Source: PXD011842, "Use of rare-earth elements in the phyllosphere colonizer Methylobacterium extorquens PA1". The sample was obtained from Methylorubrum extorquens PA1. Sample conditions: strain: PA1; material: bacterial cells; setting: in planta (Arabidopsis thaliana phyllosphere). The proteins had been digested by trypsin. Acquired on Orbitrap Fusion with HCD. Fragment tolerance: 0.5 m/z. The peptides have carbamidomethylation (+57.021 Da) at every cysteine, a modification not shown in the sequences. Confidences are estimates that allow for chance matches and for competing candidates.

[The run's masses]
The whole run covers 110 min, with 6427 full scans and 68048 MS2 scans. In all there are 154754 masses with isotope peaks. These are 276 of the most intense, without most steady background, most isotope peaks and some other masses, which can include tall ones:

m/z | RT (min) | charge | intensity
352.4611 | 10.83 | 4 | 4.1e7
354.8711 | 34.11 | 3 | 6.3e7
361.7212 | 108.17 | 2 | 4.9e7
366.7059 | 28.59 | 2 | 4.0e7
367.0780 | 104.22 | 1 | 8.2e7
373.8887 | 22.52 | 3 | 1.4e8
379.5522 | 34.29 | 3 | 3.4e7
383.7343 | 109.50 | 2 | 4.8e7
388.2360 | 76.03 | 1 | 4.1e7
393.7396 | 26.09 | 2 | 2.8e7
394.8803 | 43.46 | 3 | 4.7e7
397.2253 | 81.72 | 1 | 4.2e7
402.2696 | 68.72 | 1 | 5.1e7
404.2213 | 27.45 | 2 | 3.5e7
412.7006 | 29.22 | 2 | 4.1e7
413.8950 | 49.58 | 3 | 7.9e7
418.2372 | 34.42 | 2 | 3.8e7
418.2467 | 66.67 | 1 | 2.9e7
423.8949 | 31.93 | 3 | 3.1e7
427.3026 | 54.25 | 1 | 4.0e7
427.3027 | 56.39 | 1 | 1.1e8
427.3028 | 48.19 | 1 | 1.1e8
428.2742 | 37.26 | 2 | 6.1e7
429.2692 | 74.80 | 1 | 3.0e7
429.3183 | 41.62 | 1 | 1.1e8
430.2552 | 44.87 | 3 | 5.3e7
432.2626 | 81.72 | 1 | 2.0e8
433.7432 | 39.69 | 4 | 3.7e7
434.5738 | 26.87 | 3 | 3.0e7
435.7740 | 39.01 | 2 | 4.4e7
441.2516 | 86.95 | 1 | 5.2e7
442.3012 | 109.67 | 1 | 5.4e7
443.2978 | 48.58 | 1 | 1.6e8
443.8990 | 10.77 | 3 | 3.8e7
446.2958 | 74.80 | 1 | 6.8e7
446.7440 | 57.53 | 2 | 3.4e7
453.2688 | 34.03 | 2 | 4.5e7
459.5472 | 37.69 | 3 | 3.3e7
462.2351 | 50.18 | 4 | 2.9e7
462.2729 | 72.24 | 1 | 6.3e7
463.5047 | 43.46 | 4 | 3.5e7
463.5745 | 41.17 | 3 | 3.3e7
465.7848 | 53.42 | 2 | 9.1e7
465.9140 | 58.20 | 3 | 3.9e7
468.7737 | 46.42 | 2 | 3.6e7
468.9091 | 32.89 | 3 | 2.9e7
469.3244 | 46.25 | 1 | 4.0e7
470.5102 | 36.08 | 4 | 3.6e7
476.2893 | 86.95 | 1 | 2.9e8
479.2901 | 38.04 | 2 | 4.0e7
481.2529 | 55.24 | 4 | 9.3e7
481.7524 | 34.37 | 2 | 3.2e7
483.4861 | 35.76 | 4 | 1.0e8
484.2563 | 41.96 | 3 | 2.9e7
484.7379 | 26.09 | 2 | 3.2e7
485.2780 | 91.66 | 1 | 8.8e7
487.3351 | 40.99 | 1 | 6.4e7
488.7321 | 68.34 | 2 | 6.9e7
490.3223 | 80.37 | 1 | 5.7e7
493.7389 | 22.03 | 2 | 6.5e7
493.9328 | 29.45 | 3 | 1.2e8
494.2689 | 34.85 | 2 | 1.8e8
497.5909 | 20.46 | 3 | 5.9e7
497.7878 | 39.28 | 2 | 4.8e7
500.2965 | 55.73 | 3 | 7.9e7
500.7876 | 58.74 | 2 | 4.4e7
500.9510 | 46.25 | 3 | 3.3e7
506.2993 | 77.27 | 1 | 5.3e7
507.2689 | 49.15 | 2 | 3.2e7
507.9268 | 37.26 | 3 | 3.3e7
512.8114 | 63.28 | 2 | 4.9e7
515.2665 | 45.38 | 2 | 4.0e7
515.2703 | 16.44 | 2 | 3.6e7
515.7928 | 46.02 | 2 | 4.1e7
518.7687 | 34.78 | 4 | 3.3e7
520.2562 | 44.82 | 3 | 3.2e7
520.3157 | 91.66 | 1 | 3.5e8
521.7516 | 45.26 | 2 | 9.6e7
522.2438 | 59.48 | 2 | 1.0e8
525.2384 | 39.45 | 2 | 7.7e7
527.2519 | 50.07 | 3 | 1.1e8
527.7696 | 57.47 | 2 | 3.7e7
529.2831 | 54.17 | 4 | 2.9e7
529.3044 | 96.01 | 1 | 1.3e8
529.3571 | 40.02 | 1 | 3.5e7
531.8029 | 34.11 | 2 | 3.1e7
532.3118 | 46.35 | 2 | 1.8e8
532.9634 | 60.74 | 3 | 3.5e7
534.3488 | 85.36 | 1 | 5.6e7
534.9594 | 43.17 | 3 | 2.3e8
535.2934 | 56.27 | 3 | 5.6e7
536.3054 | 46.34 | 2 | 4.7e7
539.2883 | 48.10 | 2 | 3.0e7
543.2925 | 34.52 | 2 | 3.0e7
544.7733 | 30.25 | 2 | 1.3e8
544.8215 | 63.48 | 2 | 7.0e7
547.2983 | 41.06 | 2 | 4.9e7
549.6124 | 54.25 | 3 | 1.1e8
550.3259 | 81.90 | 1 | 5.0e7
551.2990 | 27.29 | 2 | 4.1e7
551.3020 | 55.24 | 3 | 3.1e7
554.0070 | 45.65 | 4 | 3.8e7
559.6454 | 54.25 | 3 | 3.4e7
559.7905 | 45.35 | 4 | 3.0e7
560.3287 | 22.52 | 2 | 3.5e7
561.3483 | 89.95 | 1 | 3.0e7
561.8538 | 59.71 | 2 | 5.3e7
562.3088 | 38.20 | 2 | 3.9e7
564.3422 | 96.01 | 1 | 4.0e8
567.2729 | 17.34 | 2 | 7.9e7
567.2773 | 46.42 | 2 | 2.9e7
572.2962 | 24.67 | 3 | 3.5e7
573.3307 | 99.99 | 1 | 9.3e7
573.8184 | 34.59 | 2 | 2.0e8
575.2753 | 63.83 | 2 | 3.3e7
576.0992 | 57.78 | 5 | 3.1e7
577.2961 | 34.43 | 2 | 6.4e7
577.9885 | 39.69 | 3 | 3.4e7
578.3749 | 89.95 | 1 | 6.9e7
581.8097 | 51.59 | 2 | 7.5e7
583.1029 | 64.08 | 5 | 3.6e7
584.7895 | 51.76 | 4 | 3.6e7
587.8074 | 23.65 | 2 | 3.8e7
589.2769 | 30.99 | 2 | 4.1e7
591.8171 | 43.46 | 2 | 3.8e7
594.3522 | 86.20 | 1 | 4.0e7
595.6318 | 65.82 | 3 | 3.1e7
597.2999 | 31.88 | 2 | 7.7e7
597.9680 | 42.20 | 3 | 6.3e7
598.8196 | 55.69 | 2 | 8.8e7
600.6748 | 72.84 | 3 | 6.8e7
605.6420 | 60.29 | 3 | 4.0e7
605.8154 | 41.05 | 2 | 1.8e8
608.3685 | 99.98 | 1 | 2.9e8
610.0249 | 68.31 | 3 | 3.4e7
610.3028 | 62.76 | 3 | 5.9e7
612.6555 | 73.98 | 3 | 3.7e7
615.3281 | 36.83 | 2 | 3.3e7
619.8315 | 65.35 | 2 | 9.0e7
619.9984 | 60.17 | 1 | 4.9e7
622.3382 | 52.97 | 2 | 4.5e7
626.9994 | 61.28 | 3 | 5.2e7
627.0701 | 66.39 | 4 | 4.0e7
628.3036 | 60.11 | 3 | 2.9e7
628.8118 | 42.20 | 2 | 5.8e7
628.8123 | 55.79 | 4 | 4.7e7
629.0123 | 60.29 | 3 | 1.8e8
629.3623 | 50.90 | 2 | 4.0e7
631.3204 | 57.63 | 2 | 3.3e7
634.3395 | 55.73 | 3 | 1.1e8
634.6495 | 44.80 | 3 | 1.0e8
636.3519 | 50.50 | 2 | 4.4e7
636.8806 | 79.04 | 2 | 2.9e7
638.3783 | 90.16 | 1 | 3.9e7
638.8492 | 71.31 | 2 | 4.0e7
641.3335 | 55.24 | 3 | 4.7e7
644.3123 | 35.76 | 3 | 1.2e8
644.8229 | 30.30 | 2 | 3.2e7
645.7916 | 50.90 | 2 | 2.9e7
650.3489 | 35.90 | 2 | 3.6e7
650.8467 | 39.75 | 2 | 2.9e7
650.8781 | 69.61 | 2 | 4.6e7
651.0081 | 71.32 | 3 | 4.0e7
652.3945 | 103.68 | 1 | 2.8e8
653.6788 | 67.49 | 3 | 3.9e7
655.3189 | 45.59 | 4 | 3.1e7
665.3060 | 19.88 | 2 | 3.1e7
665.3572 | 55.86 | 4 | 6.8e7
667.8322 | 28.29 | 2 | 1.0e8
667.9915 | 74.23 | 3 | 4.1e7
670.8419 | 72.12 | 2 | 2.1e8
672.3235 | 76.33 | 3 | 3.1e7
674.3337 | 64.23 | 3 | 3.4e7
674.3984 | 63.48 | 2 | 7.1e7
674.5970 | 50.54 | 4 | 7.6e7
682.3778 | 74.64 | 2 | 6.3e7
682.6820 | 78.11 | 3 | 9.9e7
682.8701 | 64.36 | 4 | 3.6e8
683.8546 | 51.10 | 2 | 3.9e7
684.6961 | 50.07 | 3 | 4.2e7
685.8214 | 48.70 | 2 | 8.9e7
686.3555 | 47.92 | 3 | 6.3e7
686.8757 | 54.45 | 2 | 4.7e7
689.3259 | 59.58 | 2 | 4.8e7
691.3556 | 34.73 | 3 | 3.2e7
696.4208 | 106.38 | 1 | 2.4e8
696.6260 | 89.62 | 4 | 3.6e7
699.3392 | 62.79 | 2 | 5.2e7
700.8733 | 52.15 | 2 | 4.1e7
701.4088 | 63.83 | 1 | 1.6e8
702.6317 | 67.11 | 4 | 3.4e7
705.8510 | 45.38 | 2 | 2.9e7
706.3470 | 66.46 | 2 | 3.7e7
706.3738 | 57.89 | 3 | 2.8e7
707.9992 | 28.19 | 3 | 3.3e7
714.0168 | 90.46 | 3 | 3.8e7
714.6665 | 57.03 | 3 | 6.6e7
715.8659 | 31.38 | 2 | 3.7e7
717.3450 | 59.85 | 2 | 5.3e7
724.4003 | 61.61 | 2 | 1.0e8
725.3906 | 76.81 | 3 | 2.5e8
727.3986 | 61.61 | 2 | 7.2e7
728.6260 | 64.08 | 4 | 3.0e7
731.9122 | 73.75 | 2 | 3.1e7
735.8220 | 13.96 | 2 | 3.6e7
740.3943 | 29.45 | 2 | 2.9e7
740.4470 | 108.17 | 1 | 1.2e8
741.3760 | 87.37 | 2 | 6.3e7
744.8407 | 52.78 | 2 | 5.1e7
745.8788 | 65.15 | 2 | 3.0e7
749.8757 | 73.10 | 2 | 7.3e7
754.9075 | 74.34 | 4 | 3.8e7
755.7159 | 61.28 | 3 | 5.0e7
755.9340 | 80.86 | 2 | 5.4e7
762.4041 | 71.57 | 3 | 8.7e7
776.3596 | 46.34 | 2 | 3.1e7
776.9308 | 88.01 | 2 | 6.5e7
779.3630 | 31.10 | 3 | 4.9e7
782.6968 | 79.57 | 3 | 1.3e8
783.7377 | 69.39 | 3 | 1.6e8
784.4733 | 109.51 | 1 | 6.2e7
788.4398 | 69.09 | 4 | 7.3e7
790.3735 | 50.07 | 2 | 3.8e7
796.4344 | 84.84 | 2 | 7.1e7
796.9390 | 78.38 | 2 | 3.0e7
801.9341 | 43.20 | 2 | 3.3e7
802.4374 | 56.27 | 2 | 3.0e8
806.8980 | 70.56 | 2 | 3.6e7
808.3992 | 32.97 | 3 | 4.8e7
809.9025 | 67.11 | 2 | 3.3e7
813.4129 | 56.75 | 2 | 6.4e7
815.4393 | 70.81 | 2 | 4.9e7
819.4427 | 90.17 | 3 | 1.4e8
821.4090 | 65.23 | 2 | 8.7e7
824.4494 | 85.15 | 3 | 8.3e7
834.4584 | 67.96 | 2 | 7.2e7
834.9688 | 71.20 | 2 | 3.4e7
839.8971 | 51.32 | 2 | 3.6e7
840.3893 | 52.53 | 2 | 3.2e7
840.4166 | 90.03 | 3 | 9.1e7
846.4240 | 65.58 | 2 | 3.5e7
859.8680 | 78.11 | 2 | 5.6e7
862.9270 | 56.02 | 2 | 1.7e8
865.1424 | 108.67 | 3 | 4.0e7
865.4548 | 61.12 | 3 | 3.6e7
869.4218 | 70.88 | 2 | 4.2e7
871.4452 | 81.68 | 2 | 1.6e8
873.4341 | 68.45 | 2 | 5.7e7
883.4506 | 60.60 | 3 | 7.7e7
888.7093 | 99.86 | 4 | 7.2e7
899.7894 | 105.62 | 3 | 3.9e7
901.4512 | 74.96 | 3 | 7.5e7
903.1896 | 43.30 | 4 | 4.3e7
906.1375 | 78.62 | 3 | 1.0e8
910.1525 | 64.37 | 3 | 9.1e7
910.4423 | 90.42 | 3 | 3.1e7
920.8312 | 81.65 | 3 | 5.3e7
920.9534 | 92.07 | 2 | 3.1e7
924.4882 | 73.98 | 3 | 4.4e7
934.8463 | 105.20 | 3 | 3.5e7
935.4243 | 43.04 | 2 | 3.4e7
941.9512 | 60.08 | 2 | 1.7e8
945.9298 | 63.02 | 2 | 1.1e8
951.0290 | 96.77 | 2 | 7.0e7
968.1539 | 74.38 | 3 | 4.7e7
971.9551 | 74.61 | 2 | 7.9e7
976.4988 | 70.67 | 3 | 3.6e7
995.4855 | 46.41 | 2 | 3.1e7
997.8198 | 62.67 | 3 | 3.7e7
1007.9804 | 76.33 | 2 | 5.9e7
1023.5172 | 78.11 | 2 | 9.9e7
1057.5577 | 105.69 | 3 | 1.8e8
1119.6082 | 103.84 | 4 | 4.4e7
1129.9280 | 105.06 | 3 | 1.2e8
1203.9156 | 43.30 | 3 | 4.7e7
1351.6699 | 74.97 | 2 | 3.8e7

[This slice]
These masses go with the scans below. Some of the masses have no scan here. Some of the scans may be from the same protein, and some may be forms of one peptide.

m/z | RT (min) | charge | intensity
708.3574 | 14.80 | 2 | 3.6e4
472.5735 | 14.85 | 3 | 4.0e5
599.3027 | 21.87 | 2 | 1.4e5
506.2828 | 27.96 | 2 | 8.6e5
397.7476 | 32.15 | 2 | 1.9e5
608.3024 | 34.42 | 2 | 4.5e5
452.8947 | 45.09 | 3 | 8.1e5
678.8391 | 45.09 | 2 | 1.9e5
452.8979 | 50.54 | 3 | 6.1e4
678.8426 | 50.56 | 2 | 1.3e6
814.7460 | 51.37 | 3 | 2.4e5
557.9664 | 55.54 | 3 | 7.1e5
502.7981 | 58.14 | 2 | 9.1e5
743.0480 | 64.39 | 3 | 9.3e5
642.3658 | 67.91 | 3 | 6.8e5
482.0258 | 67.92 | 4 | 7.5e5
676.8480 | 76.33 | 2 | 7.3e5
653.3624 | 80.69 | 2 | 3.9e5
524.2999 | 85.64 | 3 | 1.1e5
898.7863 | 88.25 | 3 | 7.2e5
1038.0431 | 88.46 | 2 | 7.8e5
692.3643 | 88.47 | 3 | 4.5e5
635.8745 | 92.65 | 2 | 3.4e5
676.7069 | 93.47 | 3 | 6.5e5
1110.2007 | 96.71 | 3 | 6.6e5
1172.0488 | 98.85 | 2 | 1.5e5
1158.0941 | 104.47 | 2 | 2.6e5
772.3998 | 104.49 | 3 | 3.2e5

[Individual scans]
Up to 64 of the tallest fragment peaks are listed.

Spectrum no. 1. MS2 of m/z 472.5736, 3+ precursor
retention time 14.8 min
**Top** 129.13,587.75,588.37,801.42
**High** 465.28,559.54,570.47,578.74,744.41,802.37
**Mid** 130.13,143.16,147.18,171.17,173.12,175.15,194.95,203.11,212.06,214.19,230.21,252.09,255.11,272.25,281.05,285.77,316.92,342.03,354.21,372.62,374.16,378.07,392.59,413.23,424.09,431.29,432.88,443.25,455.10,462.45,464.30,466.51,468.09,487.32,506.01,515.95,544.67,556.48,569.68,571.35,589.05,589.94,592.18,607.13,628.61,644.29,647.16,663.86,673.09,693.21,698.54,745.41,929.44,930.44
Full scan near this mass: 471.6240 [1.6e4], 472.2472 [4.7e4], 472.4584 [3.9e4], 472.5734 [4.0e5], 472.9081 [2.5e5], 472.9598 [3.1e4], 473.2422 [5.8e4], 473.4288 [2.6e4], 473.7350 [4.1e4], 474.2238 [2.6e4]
Candidate peptides:
1. AGLGSTKGPCTNPR: near certain
From: Alpha/beta hydrolase domain-containing protein (BK022_10605, A0A1S1P5Z6, Methylorubrum extorquens)
Matched peaks: 175.15 -> y1, 272.25 -> y2, 647.16 -> y5, 744.41 -> y6, 801.42 -> y7, 559.54 -> y10++, 587.75 -> y11++, 644.29 -> y12++, 673.09 -> y13++, 129.13 -> b2, 255.11 -> y2-NH3, 663.86 -> y13-H2O++, 214.19 -> a3, 465.28 -> y8++ or b10++, 515.95 -> b11++ or y9++, 929.44 -> y8 or b10, 745.41 -> y6 M+1, 802.37 -> y7 M+1

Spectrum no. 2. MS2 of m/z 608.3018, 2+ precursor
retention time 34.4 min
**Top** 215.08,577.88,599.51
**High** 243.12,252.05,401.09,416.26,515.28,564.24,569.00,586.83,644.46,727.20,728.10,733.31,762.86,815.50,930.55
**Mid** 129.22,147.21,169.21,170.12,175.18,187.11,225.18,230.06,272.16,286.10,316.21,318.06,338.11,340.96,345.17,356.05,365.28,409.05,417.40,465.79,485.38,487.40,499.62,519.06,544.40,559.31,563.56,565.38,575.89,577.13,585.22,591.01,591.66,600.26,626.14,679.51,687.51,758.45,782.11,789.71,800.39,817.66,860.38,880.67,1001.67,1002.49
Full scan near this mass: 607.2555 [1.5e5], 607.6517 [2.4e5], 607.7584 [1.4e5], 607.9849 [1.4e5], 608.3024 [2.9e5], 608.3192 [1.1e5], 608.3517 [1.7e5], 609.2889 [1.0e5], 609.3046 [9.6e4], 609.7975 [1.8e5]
Candidate peptides:
1. VDADGNEVAGIR: near certain
From: Alpha/beta hydrolase domain-containing protein (BK022_10605, A0A1S1P5Z6, Methylorubrum extorquens)
Matched peaks: 175.18 -> y1, 345.17 -> y3, 416.26 -> y4, 515.28 -> y5, 644.46 -> y6, 758.45 -> y7, 815.50 -> y8, 930.55 -> y9, 465.79 -> y9++, 1001.67 -> y10, 215.08 -> b2, 286.10 -> b3, 401.09 -> b4, 800.39 -> b8, 187.11 -> a2, 599.51 -> parent-H2O++, 417.40 -> y4 M+1

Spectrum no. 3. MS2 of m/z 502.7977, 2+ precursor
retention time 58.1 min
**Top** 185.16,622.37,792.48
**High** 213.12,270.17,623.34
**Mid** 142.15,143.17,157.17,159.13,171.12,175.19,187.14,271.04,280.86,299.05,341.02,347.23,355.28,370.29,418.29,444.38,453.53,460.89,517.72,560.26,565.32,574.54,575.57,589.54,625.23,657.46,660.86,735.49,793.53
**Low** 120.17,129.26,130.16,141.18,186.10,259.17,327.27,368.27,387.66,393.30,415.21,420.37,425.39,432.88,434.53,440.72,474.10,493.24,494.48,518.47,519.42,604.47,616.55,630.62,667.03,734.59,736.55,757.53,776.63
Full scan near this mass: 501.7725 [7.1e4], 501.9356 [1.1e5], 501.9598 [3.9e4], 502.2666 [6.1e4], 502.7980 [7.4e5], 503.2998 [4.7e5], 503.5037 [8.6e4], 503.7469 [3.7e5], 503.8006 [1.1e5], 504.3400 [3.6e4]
Candidate peptides:
1. VLGIGFAATR: near certain
From: Alpha/beta hydrolase domain-containing protein (BK022_10605, A0A1S1P5Z6, Methylorubrum extorquens)
Matched peaks: 175.19 -> y1, 347.23 -> y3, 418.29 -> y4, 565.32 -> y5, 622.37 -> y6, 735.49 -> y7, 368.27 -> y7++, 792.48 -> y8, 453.53 -> y9++, 213.12 -> b2, 270.17 -> b3, 157.17 -> y1-H2O, 259.17 -> y2-NH3, 185.16 -> a2, 355.28 -> a4, 120.17 -> imm. F, 623.34 -> y6 M+1, 736.55 -> y7 M+1, 793.53 -> y8 M+1

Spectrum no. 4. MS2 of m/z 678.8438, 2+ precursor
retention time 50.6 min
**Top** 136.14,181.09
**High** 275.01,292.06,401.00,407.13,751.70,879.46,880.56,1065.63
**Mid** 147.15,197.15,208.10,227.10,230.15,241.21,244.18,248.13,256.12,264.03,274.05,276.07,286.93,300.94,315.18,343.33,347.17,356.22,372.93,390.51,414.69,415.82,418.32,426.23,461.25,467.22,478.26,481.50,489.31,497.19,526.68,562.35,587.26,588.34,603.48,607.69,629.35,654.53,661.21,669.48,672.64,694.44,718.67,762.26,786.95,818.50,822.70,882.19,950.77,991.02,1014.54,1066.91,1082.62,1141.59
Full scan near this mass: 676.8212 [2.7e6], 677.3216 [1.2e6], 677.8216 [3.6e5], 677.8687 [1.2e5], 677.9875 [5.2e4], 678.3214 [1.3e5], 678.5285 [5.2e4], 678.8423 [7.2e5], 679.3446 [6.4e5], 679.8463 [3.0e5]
Candidate peptides:
1. YQDAGAYVAAVTK: near certain
From: a variant or close relative of Alpha/beta hydrolase domain-containing protein (BK022_10605, A0A1S1P5Z6, Methylorubrum extorquens)
Matched peaks: 147.15 -> y1, 248.13 -> y2, 347.17 -> y3, 418.32 -> y4, 489.31 -> y5, 588.34 -> y6, 879.46 -> y9, 1065.63 -> y11, 292.06 -> b2, 407.13 -> b3, 478.26 -> b4, 230.15 -> y2-H2O, 274.05 -> b2-H2O, 275.01 -> b2-NH3, 461.25 -> b4-NH3, 264.03 -> a2

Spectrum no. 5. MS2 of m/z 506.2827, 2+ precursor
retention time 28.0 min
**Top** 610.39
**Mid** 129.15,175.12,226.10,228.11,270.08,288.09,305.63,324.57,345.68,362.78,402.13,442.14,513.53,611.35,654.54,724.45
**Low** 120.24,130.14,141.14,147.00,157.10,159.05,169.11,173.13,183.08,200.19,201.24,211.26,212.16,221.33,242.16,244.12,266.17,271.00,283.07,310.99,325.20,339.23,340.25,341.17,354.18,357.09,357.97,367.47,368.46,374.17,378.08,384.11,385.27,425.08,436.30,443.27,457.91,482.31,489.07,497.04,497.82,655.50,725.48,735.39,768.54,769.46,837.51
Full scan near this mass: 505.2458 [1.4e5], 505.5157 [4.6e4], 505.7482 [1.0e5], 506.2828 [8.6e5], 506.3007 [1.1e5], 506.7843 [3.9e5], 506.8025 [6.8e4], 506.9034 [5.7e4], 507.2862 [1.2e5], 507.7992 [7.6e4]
Candidate peptides:
1. SSLNPAPAVR: near certain
From: Alpha/beta hydrolase domain-containing protein (BK022_10605, A0A1S1P5Z6, Methylorubrum extorquens)
Matched peaks: 442.14 -> y4, 610.39 -> y6, 305.63 -> y6++, 724.45 -> y7, 288.09 -> b3, 402.13 -> b4, 270.08 -> b3-H2O, 384.11 -> b4-H2O, 482.31 -> b5-NH3, 147.00 -> a2, 175.12 -> b2 or y1, 443.27 -> y4 M+1, 611.35 -> y6 M+1, 725.48 -> y7 M+1

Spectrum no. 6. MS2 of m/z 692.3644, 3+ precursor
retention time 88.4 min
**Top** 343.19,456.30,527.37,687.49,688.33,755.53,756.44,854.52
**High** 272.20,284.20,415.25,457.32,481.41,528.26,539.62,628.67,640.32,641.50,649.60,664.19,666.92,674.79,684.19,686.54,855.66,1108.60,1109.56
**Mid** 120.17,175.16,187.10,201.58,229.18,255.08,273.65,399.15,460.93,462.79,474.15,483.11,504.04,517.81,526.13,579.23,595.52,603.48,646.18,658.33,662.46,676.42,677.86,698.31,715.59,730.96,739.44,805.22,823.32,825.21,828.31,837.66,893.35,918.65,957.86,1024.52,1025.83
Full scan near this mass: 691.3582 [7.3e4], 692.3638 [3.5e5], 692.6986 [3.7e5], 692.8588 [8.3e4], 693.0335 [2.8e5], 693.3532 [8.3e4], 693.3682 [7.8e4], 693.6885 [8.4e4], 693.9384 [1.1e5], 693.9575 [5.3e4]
Candidate peptides:
1. GELDPADPANAGIVDIALAPR: near certain
From: Alpha/beta hydrolase domain-containing protein (BK022_10605, A0A1S1P5Z6, Methylorubrum extorquens)
Matched peaks: 175.16 -> y1, 272.20 -> y2, 343.19 -> y3, 456.30 -> y4, 527.37 -> y5, 640.32 -> y6, 755.53 -> y7, 854.52 -> y8, 1024.52 -> y10, 187.10 -> b2, 415.25 -> b4, 698.31 -> b7, 526.13 -> b11++, 1108.60 -> b12, 686.54 -> parent-H2O+++, 528.26 -> y5 M+1, 855.66 -> y8 M+1

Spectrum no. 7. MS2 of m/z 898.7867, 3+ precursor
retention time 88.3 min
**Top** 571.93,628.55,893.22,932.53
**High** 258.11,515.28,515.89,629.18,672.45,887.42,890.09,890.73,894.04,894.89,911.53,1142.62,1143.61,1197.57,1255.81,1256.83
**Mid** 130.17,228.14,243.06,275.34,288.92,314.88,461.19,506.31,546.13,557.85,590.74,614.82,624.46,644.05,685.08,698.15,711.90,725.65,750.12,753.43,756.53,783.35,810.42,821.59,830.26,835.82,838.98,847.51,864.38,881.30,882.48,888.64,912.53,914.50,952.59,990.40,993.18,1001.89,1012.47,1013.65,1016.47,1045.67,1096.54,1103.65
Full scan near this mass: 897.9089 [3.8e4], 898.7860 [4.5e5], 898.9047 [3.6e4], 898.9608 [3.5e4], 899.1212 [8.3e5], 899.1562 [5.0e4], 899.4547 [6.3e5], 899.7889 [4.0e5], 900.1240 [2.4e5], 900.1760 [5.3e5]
Candidate peptides:
1. LLRDDGFDPLLIEANTGTEYWQK: near certain
From: Alpha/beta hydrolase domain-containing protein (BK022_10605, A0A1S1P5Z6, Methylorubrum extorquens)
Matched peaks: 275.34 -> y2, 461.19 -> y3, 624.46 -> y4, 753.43 -> y5, 911.53 -> y7, 1012.47 -> y8, 1197.57 -> y10, 932.53 -> b8, 515.28 -> b9++, 1142.62 -> b10, 571.93 -> b10++, 1255.81 -> b11, 628.55 -> b11++, 685.08 -> b12++, 130.17 -> y1-NH3, 914.50 -> b8-H2O, 912.53 -> y7 M+1, 1143.61 -> b10 M+1, 1256.83 -> b11 M+1

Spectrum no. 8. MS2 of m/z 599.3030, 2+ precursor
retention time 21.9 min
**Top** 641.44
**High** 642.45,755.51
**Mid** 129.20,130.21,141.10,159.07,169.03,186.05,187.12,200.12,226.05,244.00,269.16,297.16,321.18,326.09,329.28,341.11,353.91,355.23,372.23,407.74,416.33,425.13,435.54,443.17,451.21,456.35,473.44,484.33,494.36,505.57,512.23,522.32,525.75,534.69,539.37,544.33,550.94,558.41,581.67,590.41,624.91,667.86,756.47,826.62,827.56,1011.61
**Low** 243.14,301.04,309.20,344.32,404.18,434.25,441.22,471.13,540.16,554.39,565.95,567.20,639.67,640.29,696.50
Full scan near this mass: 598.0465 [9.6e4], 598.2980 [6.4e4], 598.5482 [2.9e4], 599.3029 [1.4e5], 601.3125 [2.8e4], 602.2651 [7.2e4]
Candidate peptides:
1. GEGGAANPAGGAIR: near certain
From: Alpha/beta hydrolase domain-containing protein (BK022_10605, A0A1S1P5Z6, Methylorubrum extorquens)
Matched peaks: 416.33 -> y4, 473.44 -> y5, 544.33 -> y6, 641.44 -> y7, 755.51 -> y8, 826.62 -> y9, 1011.61 -> y12, 187.12 -> b2, 244.00 -> b3, 301.04 -> b4, 372.23 -> b5, 443.17 -> b6, 456.35 -> y5-NH3, 169.03 -> b2-H2O, 226.05 -> b3-H2O, 425.13 -> b6-H2O, 539.37 -> b7-H2O, 159.07 -> a2, 344.32 -> a5, 642.45 -> y7 M+1, 756.47 -> y8 M+1, 827.56 -> y9 M+1

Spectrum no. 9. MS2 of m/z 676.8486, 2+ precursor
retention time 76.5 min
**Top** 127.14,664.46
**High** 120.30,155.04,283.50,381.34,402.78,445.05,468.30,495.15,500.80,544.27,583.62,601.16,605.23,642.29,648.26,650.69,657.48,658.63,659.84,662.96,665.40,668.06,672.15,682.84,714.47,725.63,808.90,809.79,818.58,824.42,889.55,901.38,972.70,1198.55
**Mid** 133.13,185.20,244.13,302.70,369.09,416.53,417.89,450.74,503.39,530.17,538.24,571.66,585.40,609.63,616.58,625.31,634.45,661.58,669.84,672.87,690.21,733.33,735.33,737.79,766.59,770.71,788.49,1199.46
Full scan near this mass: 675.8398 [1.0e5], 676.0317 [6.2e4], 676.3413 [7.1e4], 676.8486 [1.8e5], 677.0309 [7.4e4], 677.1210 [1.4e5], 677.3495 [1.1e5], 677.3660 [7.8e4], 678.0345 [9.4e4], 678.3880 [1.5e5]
Candidate peptides:
1. GPPEAPFYLSFK: very likely
From: Alpha/beta hydrolase domain-containing protein (BK022_10605, A0A1S1P5Z6, Methylorubrum extorquens)
Matched peaks: 657.48 -> y5, 402.78 -> y6++, 901.38 -> y7, 972.70 -> y8, 1198.55 -> y10, 155.04 -> b2, 127.14 -> a2, 381.34 -> y3 or b4, 668.06 -> parent-H2O++, 120.30 -> imm. F, 1199.46 -> y10 M+1

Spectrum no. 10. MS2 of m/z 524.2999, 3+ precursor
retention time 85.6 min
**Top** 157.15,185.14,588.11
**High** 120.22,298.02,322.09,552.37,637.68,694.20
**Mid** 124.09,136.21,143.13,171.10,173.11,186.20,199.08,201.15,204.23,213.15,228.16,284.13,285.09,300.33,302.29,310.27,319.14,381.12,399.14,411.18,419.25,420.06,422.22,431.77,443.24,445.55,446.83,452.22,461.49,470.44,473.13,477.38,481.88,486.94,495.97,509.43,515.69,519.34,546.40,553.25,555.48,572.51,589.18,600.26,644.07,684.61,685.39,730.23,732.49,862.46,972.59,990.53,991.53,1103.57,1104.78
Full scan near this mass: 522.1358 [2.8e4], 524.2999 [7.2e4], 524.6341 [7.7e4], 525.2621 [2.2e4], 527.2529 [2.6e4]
Candidate peptides:
1. ALLVALEEWVKDGK: near certain
From: Alpha/beta hydrolase domain-containing protein (BK022_10605, A0A1S1P5Z6, Methylorubrum extorquens)
Matched peaks: 204.23 -> y2, 319.14 -> y3, 546.40 -> y5, 732.49 -> y6, 990.53 -> y8, 495.97 -> y8++, 1103.57 -> y9, 552.37 -> y9++, 588.11 -> y10++, 637.68 -> y11++, 694.20 -> y12++, 185.14 -> b2, 684.61 -> b12++, 157.15 -> a2

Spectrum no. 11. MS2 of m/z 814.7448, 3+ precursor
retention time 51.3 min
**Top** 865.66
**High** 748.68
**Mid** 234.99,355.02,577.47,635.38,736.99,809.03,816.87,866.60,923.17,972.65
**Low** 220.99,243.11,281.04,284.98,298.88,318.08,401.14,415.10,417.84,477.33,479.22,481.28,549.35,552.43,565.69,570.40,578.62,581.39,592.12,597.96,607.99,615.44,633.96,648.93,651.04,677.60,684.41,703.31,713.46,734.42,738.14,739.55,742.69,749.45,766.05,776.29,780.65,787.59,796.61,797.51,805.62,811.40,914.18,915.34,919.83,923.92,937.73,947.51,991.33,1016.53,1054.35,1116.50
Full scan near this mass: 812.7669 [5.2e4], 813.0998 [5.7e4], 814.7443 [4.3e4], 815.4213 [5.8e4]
Candidate peptides:
1. FSTYVDPHPESGPQYRPLVPR: near certain
From: Alpha/beta hydrolase domain-containing protein (BK022_10605, A0A1S1P5Z6, Methylorubrum extorquens)
Matched peaks: 581.39 -> y5, 635.38 -> y11++, 748.68 -> y13++, 865.66 -> y15++, 577.47 -> y15+++, 923.17 -> y16++, 972.65 -> y17++, 736.99 -> y19+++, 234.99 -> b2, 713.46 -> b6, 947.51 -> b8

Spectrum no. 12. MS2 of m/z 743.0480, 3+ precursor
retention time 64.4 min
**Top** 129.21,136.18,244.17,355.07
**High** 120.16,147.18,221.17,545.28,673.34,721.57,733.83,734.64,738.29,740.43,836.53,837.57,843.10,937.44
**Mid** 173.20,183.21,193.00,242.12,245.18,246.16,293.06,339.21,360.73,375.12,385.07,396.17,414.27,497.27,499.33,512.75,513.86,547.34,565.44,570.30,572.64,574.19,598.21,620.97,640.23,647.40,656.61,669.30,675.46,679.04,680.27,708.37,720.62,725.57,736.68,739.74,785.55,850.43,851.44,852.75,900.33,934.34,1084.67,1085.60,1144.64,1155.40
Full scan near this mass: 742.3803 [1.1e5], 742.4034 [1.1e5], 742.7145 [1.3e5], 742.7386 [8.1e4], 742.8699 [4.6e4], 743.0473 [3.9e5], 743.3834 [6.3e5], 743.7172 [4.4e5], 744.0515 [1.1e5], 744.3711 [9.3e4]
Candidate peptides:
1. GTKPLPGSLYEFTYQATEPK: near certain
From: Alpha/beta hydrolase domain-containing protein (BK022_10605, A0A1S1P5Z6, Methylorubrum extorquens)
Matched peaks: 147.18 -> y1, 244.17 -> y2, 545.28 -> y5, 673.34 -> y6, 836.53 -> y7, 937.44 -> y8, 497.27 -> b5, 738.29 -> b8, 572.64 -> b11++, 120.16 -> imm. F, 136.18 -> imm. Y

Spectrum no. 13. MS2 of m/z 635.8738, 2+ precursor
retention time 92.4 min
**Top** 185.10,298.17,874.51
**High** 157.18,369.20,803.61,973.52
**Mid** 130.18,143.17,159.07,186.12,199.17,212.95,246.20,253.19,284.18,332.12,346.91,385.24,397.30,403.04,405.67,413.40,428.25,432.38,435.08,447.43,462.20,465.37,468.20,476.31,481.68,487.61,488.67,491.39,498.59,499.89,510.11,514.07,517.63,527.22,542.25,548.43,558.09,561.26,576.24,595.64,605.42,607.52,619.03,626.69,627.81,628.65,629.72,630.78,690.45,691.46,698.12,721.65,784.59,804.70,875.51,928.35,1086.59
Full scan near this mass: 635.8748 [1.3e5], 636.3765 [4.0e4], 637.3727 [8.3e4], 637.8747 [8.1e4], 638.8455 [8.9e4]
Against scan 10, this peptide measures about 300.14 Da lighter. The peaks in common include that scan's b2. Moved by the same mass: that scan's y5 to 246.20 (y2 here), y6 to 432.38 (y3 here), y8 to 690.45 (y5 here), y9 to 803.61 (y6 here).
Candidate peptides:
1. ALLVALEEWVK: near certain
From: Alpha/beta hydrolase domain-containing protein (BK022_10605, A0A1S1P5Z6, Methylorubrum extorquens)
Matched peaks: 246.20 -> y2, 432.38 -> y3, 561.26 -> y4, 690.45 -> y5, 803.61 -> y6, 874.51 -> y7, 973.52 -> y8, 1086.59 -> y9, 185.10 -> b2, 298.17 -> b3, 397.30 -> b4, 157.18 -> a2, 369.20 -> a4, 159.07 -> imm. W, 691.46 -> y5 M+1, 804.70 -> y6 M+1, 875.51 -> y7 M+1

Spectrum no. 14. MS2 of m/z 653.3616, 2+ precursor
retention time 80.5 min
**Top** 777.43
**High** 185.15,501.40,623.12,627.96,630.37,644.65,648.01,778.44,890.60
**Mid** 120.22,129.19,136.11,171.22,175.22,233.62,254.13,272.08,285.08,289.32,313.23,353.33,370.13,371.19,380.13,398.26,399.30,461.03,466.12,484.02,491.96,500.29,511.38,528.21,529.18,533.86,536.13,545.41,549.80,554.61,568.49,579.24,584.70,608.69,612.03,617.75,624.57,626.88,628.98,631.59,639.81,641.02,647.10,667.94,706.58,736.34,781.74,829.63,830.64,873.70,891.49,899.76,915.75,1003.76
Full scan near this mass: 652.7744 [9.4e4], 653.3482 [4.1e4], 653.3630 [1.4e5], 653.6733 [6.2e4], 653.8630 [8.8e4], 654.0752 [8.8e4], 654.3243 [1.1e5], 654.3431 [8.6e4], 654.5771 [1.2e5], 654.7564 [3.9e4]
Candidate peptides:
1. GSGTLLFEVLNR: near certain
From: Alpha/beta hydrolase domain-containing protein (BK022_10605, A0A1S1P5Z6, Methylorubrum extorquens)
Matched peaks: 175.22 -> y1, 289.32 -> y2, 501.40 -> y4, 630.37 -> y5, 777.43 -> y6, 890.60 -> y7, 1003.76 -> y8, 285.08 -> b4-H2O, 398.26 -> b5-H2O, 511.38 -> b6-H2O, 644.65 -> parent-H2O++, 120.22 -> imm. F, 778.44 -> y6 M+1, 891.49 -> y7 M+1

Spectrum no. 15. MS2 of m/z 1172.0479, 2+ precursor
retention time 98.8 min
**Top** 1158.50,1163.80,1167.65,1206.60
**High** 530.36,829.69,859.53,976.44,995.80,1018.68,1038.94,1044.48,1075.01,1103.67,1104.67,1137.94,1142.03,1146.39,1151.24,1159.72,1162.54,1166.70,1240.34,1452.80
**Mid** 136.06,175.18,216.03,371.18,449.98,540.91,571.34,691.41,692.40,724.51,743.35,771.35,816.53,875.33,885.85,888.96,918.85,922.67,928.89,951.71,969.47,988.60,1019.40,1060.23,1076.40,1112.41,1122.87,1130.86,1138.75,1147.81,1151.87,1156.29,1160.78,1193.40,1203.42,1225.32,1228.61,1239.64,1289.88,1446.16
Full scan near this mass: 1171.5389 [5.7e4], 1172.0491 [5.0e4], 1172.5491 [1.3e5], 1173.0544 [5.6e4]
Candidate peptides:
1. ATFTGWNLYADPFPAGALCDR: very likely
From: Alpha/beta hydrolase domain-containing protein (BK022_10605, A0A1S1P5Z6, Methylorubrum extorquens)
Matched peaks: 175.18 -> y1, 691.41 -> y6, 859.53 -> y8, 1103.67 -> y10, 1289.88 -> y12, 1452.80 -> y13, 988.60 -> y9-H2O, 136.06 -> imm. Y

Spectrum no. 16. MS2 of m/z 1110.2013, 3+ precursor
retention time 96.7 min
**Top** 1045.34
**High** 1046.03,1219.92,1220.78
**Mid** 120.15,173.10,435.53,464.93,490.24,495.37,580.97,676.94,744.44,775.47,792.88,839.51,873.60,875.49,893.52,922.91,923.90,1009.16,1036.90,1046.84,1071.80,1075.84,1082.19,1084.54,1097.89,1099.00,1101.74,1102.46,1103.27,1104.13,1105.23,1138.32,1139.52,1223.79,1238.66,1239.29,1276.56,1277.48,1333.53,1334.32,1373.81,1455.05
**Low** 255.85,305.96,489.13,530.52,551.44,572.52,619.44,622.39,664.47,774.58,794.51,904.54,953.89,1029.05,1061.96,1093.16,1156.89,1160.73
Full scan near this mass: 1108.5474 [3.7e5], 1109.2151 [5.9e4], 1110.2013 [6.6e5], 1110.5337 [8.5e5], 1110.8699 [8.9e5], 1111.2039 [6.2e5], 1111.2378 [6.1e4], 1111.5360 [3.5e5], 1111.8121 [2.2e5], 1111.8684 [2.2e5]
Candidate peptides:
1. ATFTGWNLYADPFPAGALCDREGSQIPFAR: very likely
From: Alpha/beta hydrolase domain-containing protein (BK022_10605, A0A1S1P5Z6, Methylorubrum extorquens)
Matched peaks: 490.24 -> y4, 875.49 -> y8, 1160.73 -> y10, 580.97 -> y10++, 922.91 -> y17++, 1045.34 -> y19++, 1102.46 -> y20++, 1138.32 -> y21++, 1219.92 -> y22++, 1276.56 -> y23++, 1333.53 -> y24++, 173.10 -> b2, 664.47 -> b6, 873.60 -> b8-H2O, 1075.84 -> b20-H2O++, 120.15 -> imm. F

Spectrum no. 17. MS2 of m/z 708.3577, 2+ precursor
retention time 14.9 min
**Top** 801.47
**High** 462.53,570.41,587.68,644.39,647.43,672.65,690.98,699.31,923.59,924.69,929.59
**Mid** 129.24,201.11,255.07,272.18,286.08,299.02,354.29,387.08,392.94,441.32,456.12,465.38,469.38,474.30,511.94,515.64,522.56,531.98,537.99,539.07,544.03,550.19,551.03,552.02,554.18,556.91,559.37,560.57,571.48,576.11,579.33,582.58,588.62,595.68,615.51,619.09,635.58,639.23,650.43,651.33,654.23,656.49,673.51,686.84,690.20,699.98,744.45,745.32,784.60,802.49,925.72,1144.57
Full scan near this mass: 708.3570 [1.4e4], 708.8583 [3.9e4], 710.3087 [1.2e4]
Same neutral mass as scan 1, at another charge and at about the same time. The peaks in common include scan 1's b2, y2, y5, y6, y7, y10++ and y12++.
Candidate peptides:
1. AGLGSTKGPCTNPR: near certain
From: Alpha/beta hydrolase domain-containing protein (BK022_10605, A0A1S1P5Z6, Methylorubrum extorquens)
Matched peaks: 272.18 -> y2, 647.43 -> y5, 744.45 -> y6, 801.47 -> y7, 559.37 -> y10++, 644.39 -> y12++, 129.24 -> b2, 615.51 -> b7, 1144.57 -> b12, 465.38 -> y8++ or b10++, 469.38 -> b6-H2O or y4-H2O, 672.65 -> b8 or y13++, 929.59 -> y8 or b10, 699.31 -> parent-H2O++, 802.49 -> y7 M+1

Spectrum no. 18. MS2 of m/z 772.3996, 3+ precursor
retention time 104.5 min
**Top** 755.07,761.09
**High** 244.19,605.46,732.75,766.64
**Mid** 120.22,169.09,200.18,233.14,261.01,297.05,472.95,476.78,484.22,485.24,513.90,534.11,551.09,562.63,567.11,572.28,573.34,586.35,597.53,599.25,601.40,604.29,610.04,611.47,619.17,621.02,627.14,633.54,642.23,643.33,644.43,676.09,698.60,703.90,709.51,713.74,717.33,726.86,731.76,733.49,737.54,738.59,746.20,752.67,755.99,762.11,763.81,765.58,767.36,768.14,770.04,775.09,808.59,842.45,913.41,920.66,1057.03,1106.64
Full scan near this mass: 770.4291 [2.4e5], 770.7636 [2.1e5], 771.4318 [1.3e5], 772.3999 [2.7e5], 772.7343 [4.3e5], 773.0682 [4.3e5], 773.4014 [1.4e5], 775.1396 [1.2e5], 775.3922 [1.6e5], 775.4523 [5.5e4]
Candidate peptides:
1. FLFNWVLDAPAQAAQAVNDPK: near certain
From: Alpha/beta hydrolase domain-containing protein (BK022_10605, A0A1S1P5Z6, Methylorubrum extorquens)
Matched peaks: 244.19 -> y2, 572.28 -> y5, 643.33 -> y6, 842.45 -> y8, 913.41 -> y9, 605.46 -> y12++, 698.60 -> y14++, 755.07 -> y15++, 261.01 -> b2, 920.66 -> b7, 1106.64 -> b9, 737.54 -> b13++, 763.81 -> b14-H2O++, 233.14 -> a2, 766.64 -> parent-H2O+++, 644.43 -> y6 M+1

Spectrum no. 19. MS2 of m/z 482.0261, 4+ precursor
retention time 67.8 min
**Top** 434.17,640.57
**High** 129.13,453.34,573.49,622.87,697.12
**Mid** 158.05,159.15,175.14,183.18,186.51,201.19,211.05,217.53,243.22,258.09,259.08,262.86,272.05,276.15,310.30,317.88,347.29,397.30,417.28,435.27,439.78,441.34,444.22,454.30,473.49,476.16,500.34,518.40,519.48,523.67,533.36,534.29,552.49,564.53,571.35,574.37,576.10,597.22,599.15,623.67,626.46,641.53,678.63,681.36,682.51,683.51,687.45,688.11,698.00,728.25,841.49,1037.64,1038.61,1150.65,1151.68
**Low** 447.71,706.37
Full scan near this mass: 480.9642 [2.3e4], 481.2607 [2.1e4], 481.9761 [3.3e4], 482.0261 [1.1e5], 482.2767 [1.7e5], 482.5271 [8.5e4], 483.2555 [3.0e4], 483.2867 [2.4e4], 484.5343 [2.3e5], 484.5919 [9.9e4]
Candidate peptides:
1. GGKPIVEVVRDELVSATR: near certain
From: Alpha/beta hydrolase domain-containing protein (BK022_10605, A0A1S1P5Z6, Methylorubrum extorquens)
Matched peaks: 175.14 -> y1, 276.15 -> y2, 347.29 -> y3, 434.17 -> y4, 533.36 -> y5, 573.49 -> y10++, 622.87 -> y11++, 687.45 -> y12++, 243.22 -> b3, 453.34 -> b5, 552.49 -> b6, 681.36 -> b7, 518.40 -> b10++, 1150.65 -> b11, 576.10 -> b11++, 640.57 -> b12++, 697.12 -> b13++, 158.05 -> y1-NH3, 259.08 -> y2-NH3, 417.28 -> y4-NH3, 678.63 -> y12-H2O++, 534.29 -> b6-H2O, 454.30 -> b5 M+1

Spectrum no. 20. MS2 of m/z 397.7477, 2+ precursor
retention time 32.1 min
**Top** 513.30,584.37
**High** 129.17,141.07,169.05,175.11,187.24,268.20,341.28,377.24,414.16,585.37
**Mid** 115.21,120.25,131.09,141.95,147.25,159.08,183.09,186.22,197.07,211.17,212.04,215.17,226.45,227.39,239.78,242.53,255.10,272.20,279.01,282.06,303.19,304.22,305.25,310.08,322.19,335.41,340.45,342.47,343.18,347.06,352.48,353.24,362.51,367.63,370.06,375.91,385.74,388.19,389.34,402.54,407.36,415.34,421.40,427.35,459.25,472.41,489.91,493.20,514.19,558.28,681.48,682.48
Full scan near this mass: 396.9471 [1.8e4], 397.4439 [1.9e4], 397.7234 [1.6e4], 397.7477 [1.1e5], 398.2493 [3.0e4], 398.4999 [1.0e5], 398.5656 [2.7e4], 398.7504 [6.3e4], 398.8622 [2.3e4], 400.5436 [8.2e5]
Candidate peptides:
1. LPAVAAPR: near certain
From: Alpha/beta hydrolase domain-containing protein (BK022_10605, A0A1S1P5Z6, Methylorubrum extorquens)
Matched peaks: 175.11 -> y1, 272.20 -> y2, 343.18 -> y3, 414.16 -> y4, 513.30 -> y5, 584.37 -> y6, 681.48 -> y7, 341.28 -> y7++, 211.17 -> b2, 255.10 -> y2-NH3, 183.09 -> a2, 415.34 -> y4 M+1, 514.19 -> y5 M+1, 585.37 -> y6 M+1

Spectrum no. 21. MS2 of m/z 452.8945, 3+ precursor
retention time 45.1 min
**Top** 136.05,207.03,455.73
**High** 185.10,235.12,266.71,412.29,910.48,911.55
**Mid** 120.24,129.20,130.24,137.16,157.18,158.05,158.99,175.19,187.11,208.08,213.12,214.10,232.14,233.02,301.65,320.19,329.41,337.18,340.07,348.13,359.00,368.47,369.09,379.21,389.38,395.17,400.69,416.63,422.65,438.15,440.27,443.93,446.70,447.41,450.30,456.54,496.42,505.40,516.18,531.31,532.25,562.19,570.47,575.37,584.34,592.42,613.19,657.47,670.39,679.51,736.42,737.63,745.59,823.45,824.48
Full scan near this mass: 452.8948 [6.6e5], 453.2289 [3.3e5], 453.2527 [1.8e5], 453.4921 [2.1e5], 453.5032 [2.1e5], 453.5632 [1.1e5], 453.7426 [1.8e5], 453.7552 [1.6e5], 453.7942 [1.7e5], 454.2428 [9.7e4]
Candidate peptides:
1. AYLVSSGFHYGR: near certain
From: Alpha/beta hydrolase domain-containing protein (BK022_10605, A0A1S1P5Z6, Methylorubrum extorquens)
Matched peaks: 175.19 -> y1, 232.14 -> y2, 395.17 -> y3, 532.25 -> y4, 266.71 -> y4++, 679.51 -> y5, 736.42 -> y6, 823.45 -> y7, 412.29 -> y7++, 910.48 -> y8, 455.73 -> y8++, 505.40 -> y9++, 562.19 -> y10++, 235.12 -> b2, 348.13 -> b3, 447.41 -> b4, 157.18 -> y1-H2O, 496.42 -> y9-H2O++, 207.03 -> a2, 320.19 -> a3, 120.24 -> imm. F, 136.05 -> imm. Y, 911.55 -> y8 M+1

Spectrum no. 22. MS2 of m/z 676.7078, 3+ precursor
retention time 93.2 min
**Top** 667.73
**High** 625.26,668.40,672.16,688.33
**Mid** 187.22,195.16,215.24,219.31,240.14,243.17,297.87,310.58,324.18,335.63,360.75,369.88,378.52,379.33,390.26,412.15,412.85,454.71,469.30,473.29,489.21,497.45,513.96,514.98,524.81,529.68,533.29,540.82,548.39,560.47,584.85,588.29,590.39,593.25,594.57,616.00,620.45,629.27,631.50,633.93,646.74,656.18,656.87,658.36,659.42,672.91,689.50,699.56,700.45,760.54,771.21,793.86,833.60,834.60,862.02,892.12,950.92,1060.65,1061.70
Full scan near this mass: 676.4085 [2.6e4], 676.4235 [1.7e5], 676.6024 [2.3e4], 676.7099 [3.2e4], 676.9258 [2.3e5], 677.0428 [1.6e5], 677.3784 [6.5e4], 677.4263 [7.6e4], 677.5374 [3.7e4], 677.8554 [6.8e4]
Candidate peptides:
1. VFDGVLSHIAGVGGVFLNAR: likely
2. FKELIEPLADALGAAVGASR: long shot
From: Alpha/beta hydrolase domain-containing protein (BK022_10605, A0A1S1P5Z6, Methylorubrum extorquens), if the peptide is right
Matched peaks (first sequence): 473.29 -> y4, 620.45 -> y5, 833.60 -> y8, 1060.65 -> y11, 656.18 -> y13++, 699.56 -> y14++, 631.50 -> b6, 219.31 -> a2, 1061.70 -> y11 M+1

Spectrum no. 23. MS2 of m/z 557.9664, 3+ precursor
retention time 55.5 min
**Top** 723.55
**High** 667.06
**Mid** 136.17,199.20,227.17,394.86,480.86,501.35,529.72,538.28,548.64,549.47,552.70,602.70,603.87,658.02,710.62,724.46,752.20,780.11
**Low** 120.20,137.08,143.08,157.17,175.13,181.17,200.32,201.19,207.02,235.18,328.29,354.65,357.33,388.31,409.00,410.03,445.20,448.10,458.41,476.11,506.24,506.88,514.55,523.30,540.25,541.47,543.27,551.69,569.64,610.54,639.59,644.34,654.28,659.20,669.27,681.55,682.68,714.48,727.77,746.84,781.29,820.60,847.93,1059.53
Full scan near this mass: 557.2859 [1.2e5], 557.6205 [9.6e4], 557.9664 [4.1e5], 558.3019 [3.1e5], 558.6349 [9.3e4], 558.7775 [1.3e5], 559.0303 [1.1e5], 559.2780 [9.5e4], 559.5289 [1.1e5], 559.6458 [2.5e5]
Candidate peptides:
1. LLLQEDGDRMIAAAR: near certain
From: Alpha/beta hydrolase domain-containing protein (BK022_10605, A0A1S1P5Z6, Methylorubrum extorquens)
Matched peaks: 175.13 -> y1, 388.31 -> y4, 501.35 -> y5, 394.86 -> y7++, 480.86 -> y9++, 538.28 -> y10++, 602.70 -> y11++, 667.06 -> y12++, 723.55 -> y13++, 780.11 -> y14++, 227.17 -> b2, 658.02 -> y12-H2O++, 199.20 -> a2

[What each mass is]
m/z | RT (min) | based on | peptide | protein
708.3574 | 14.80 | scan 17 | AGLGSTKGPCTNPR | Alpha/beta hydrolase domain-containing protein (A0A1S1P5Z6)
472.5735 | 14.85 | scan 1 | AGLGSTKGPCTNPR | Alpha/beta hydrolase domain-containing protein (A0A1S1P5Z6)
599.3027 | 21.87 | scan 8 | GEGGAANPAGGAIR | Alpha/beta hydrolase domain-containing protein (A0A1S1P5Z6)
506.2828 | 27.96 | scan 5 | SSLNPAPAVR | Alpha/beta hydrolase domain-containing protein (A0A1S1P5Z6)
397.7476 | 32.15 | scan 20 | LPAVAAPR | Alpha/beta hydrolase domain-containing protein (A0A1S1P5Z6)
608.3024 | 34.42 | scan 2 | VDADGNEVAGIR | Alpha/beta hydrolase domain-containing protein (A0A1S1P5Z6)
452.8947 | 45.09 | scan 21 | AYLVSSGFHYGR | Alpha/beta hydrolase domain-containing protein (A0A1S1P5Z6)
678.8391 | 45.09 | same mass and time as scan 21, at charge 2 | AYLVSSGFHYGR | Alpha/beta hydrolase domain-containing protein (A0A1S1P5Z6)
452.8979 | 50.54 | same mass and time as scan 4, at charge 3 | YQDAGAYVAAVTK | a variant or close relative of Alpha/beta hydrolase domain-containing protein (A0A1S1P5Z6)
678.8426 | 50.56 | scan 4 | YQDAGAYVAAVTK | a variant or close relative of Alpha/beta hydrolase domain-containing protein (A0A1S1P5Z6)
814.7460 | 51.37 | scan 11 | FSTYVDPHPESGPQYRPLVPR | Alpha/beta hydrolase domain-containing protein (A0A1S1P5Z6)
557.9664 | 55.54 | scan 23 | LLLQEDGDRMIAAAR | Alpha/beta hydrolase domain-containing protein (A0A1S1P5Z6)
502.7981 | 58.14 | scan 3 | VLGIGFAATR | Alpha/beta hydrolase domain-containing protein (A0A1S1P5Z6)
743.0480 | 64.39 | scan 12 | GTKPLPGSLYEFTYQATEPK | Alpha/beta hydrolase domain-containing protein (A0A1S1P5Z6)
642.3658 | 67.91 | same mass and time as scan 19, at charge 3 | GGKPIVEVVRDELVSATR | Alpha/beta hydrolase domain-containing protein (A0A1S1P5Z6)
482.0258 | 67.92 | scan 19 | GGKPIVEVVRDELVSATR | Alpha/beta hydrolase domain-containing protein (A0A1S1P5Z6)
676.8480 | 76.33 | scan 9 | GPPEAPFYLSFK | Alpha/beta hydrolase domain-containing protein (A0A1S1P5Z6)
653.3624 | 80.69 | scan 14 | GSGTLLFEVLNR | Alpha/beta hydrolase domain-containing protein (A0A1S1P5Z6)
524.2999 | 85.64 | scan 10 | ALLVALEEWVKDGK | Alpha/beta hydrolase domain-containing protein (A0A1S1P5Z6)
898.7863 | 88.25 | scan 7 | LLRDDGFDPLLIEANTGTEYWQK | Alpha/beta hydrolase domain-containing protein (A0A1S1P5Z6)
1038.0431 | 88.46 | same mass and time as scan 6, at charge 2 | GELDPADPANAGIVDIALAPR | Alpha/beta hydrolase domain-containing protein (A0A1S1P5Z6)
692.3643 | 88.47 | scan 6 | GELDPADPANAGIVDIALAPR | Alpha/beta hydrolase domain-containing protein (A0A1S1P5Z6)
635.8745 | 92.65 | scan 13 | ALLVALEEWVK | Alpha/beta hydrolase domain-containing protein (A0A1S1P5Z6)
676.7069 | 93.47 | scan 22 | VFDGVLSHIAGVGGVFLNAR (uncertain) | Alpha/beta hydrolase domain-containing protein (A0A1S1P5Z6), if the peptide is right
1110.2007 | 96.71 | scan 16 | ATFTGWNLYADPFPAGALCDREGSQIPFAR | Alpha/beta hydrolase domain-containing protein (A0A1S1P5Z6)
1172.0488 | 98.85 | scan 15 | ATFTGWNLYADPFPAGALCDR | Alpha/beta hydrolase domain-containing protein (A0A1S1P5Z6)
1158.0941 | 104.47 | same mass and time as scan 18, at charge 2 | FLFNWVLDAPAQAAQAVNDPK | Alpha/beta hydrolase domain-containing protein (A0A1S1P5Z6)
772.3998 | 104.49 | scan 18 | FLFNWVLDAPAQAAQAVNDPK | Alpha/beta hydrolase domain-containing protein (A0A1S1P5Z6)

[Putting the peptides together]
- Scans 1, 2, 3, 4, 5, 6, 7, 8, 9, 10, 11, 12, 13, 14, 15, 16, 17, 18, 19, 20, 21 and 23: 21 peptides of Alpha/beta hydrolase domain-containing protein (BK022_10605, A0A1S1P5Z6, Methylorubrum extorquens) or of its close relatives. Scan 22 may belong here too.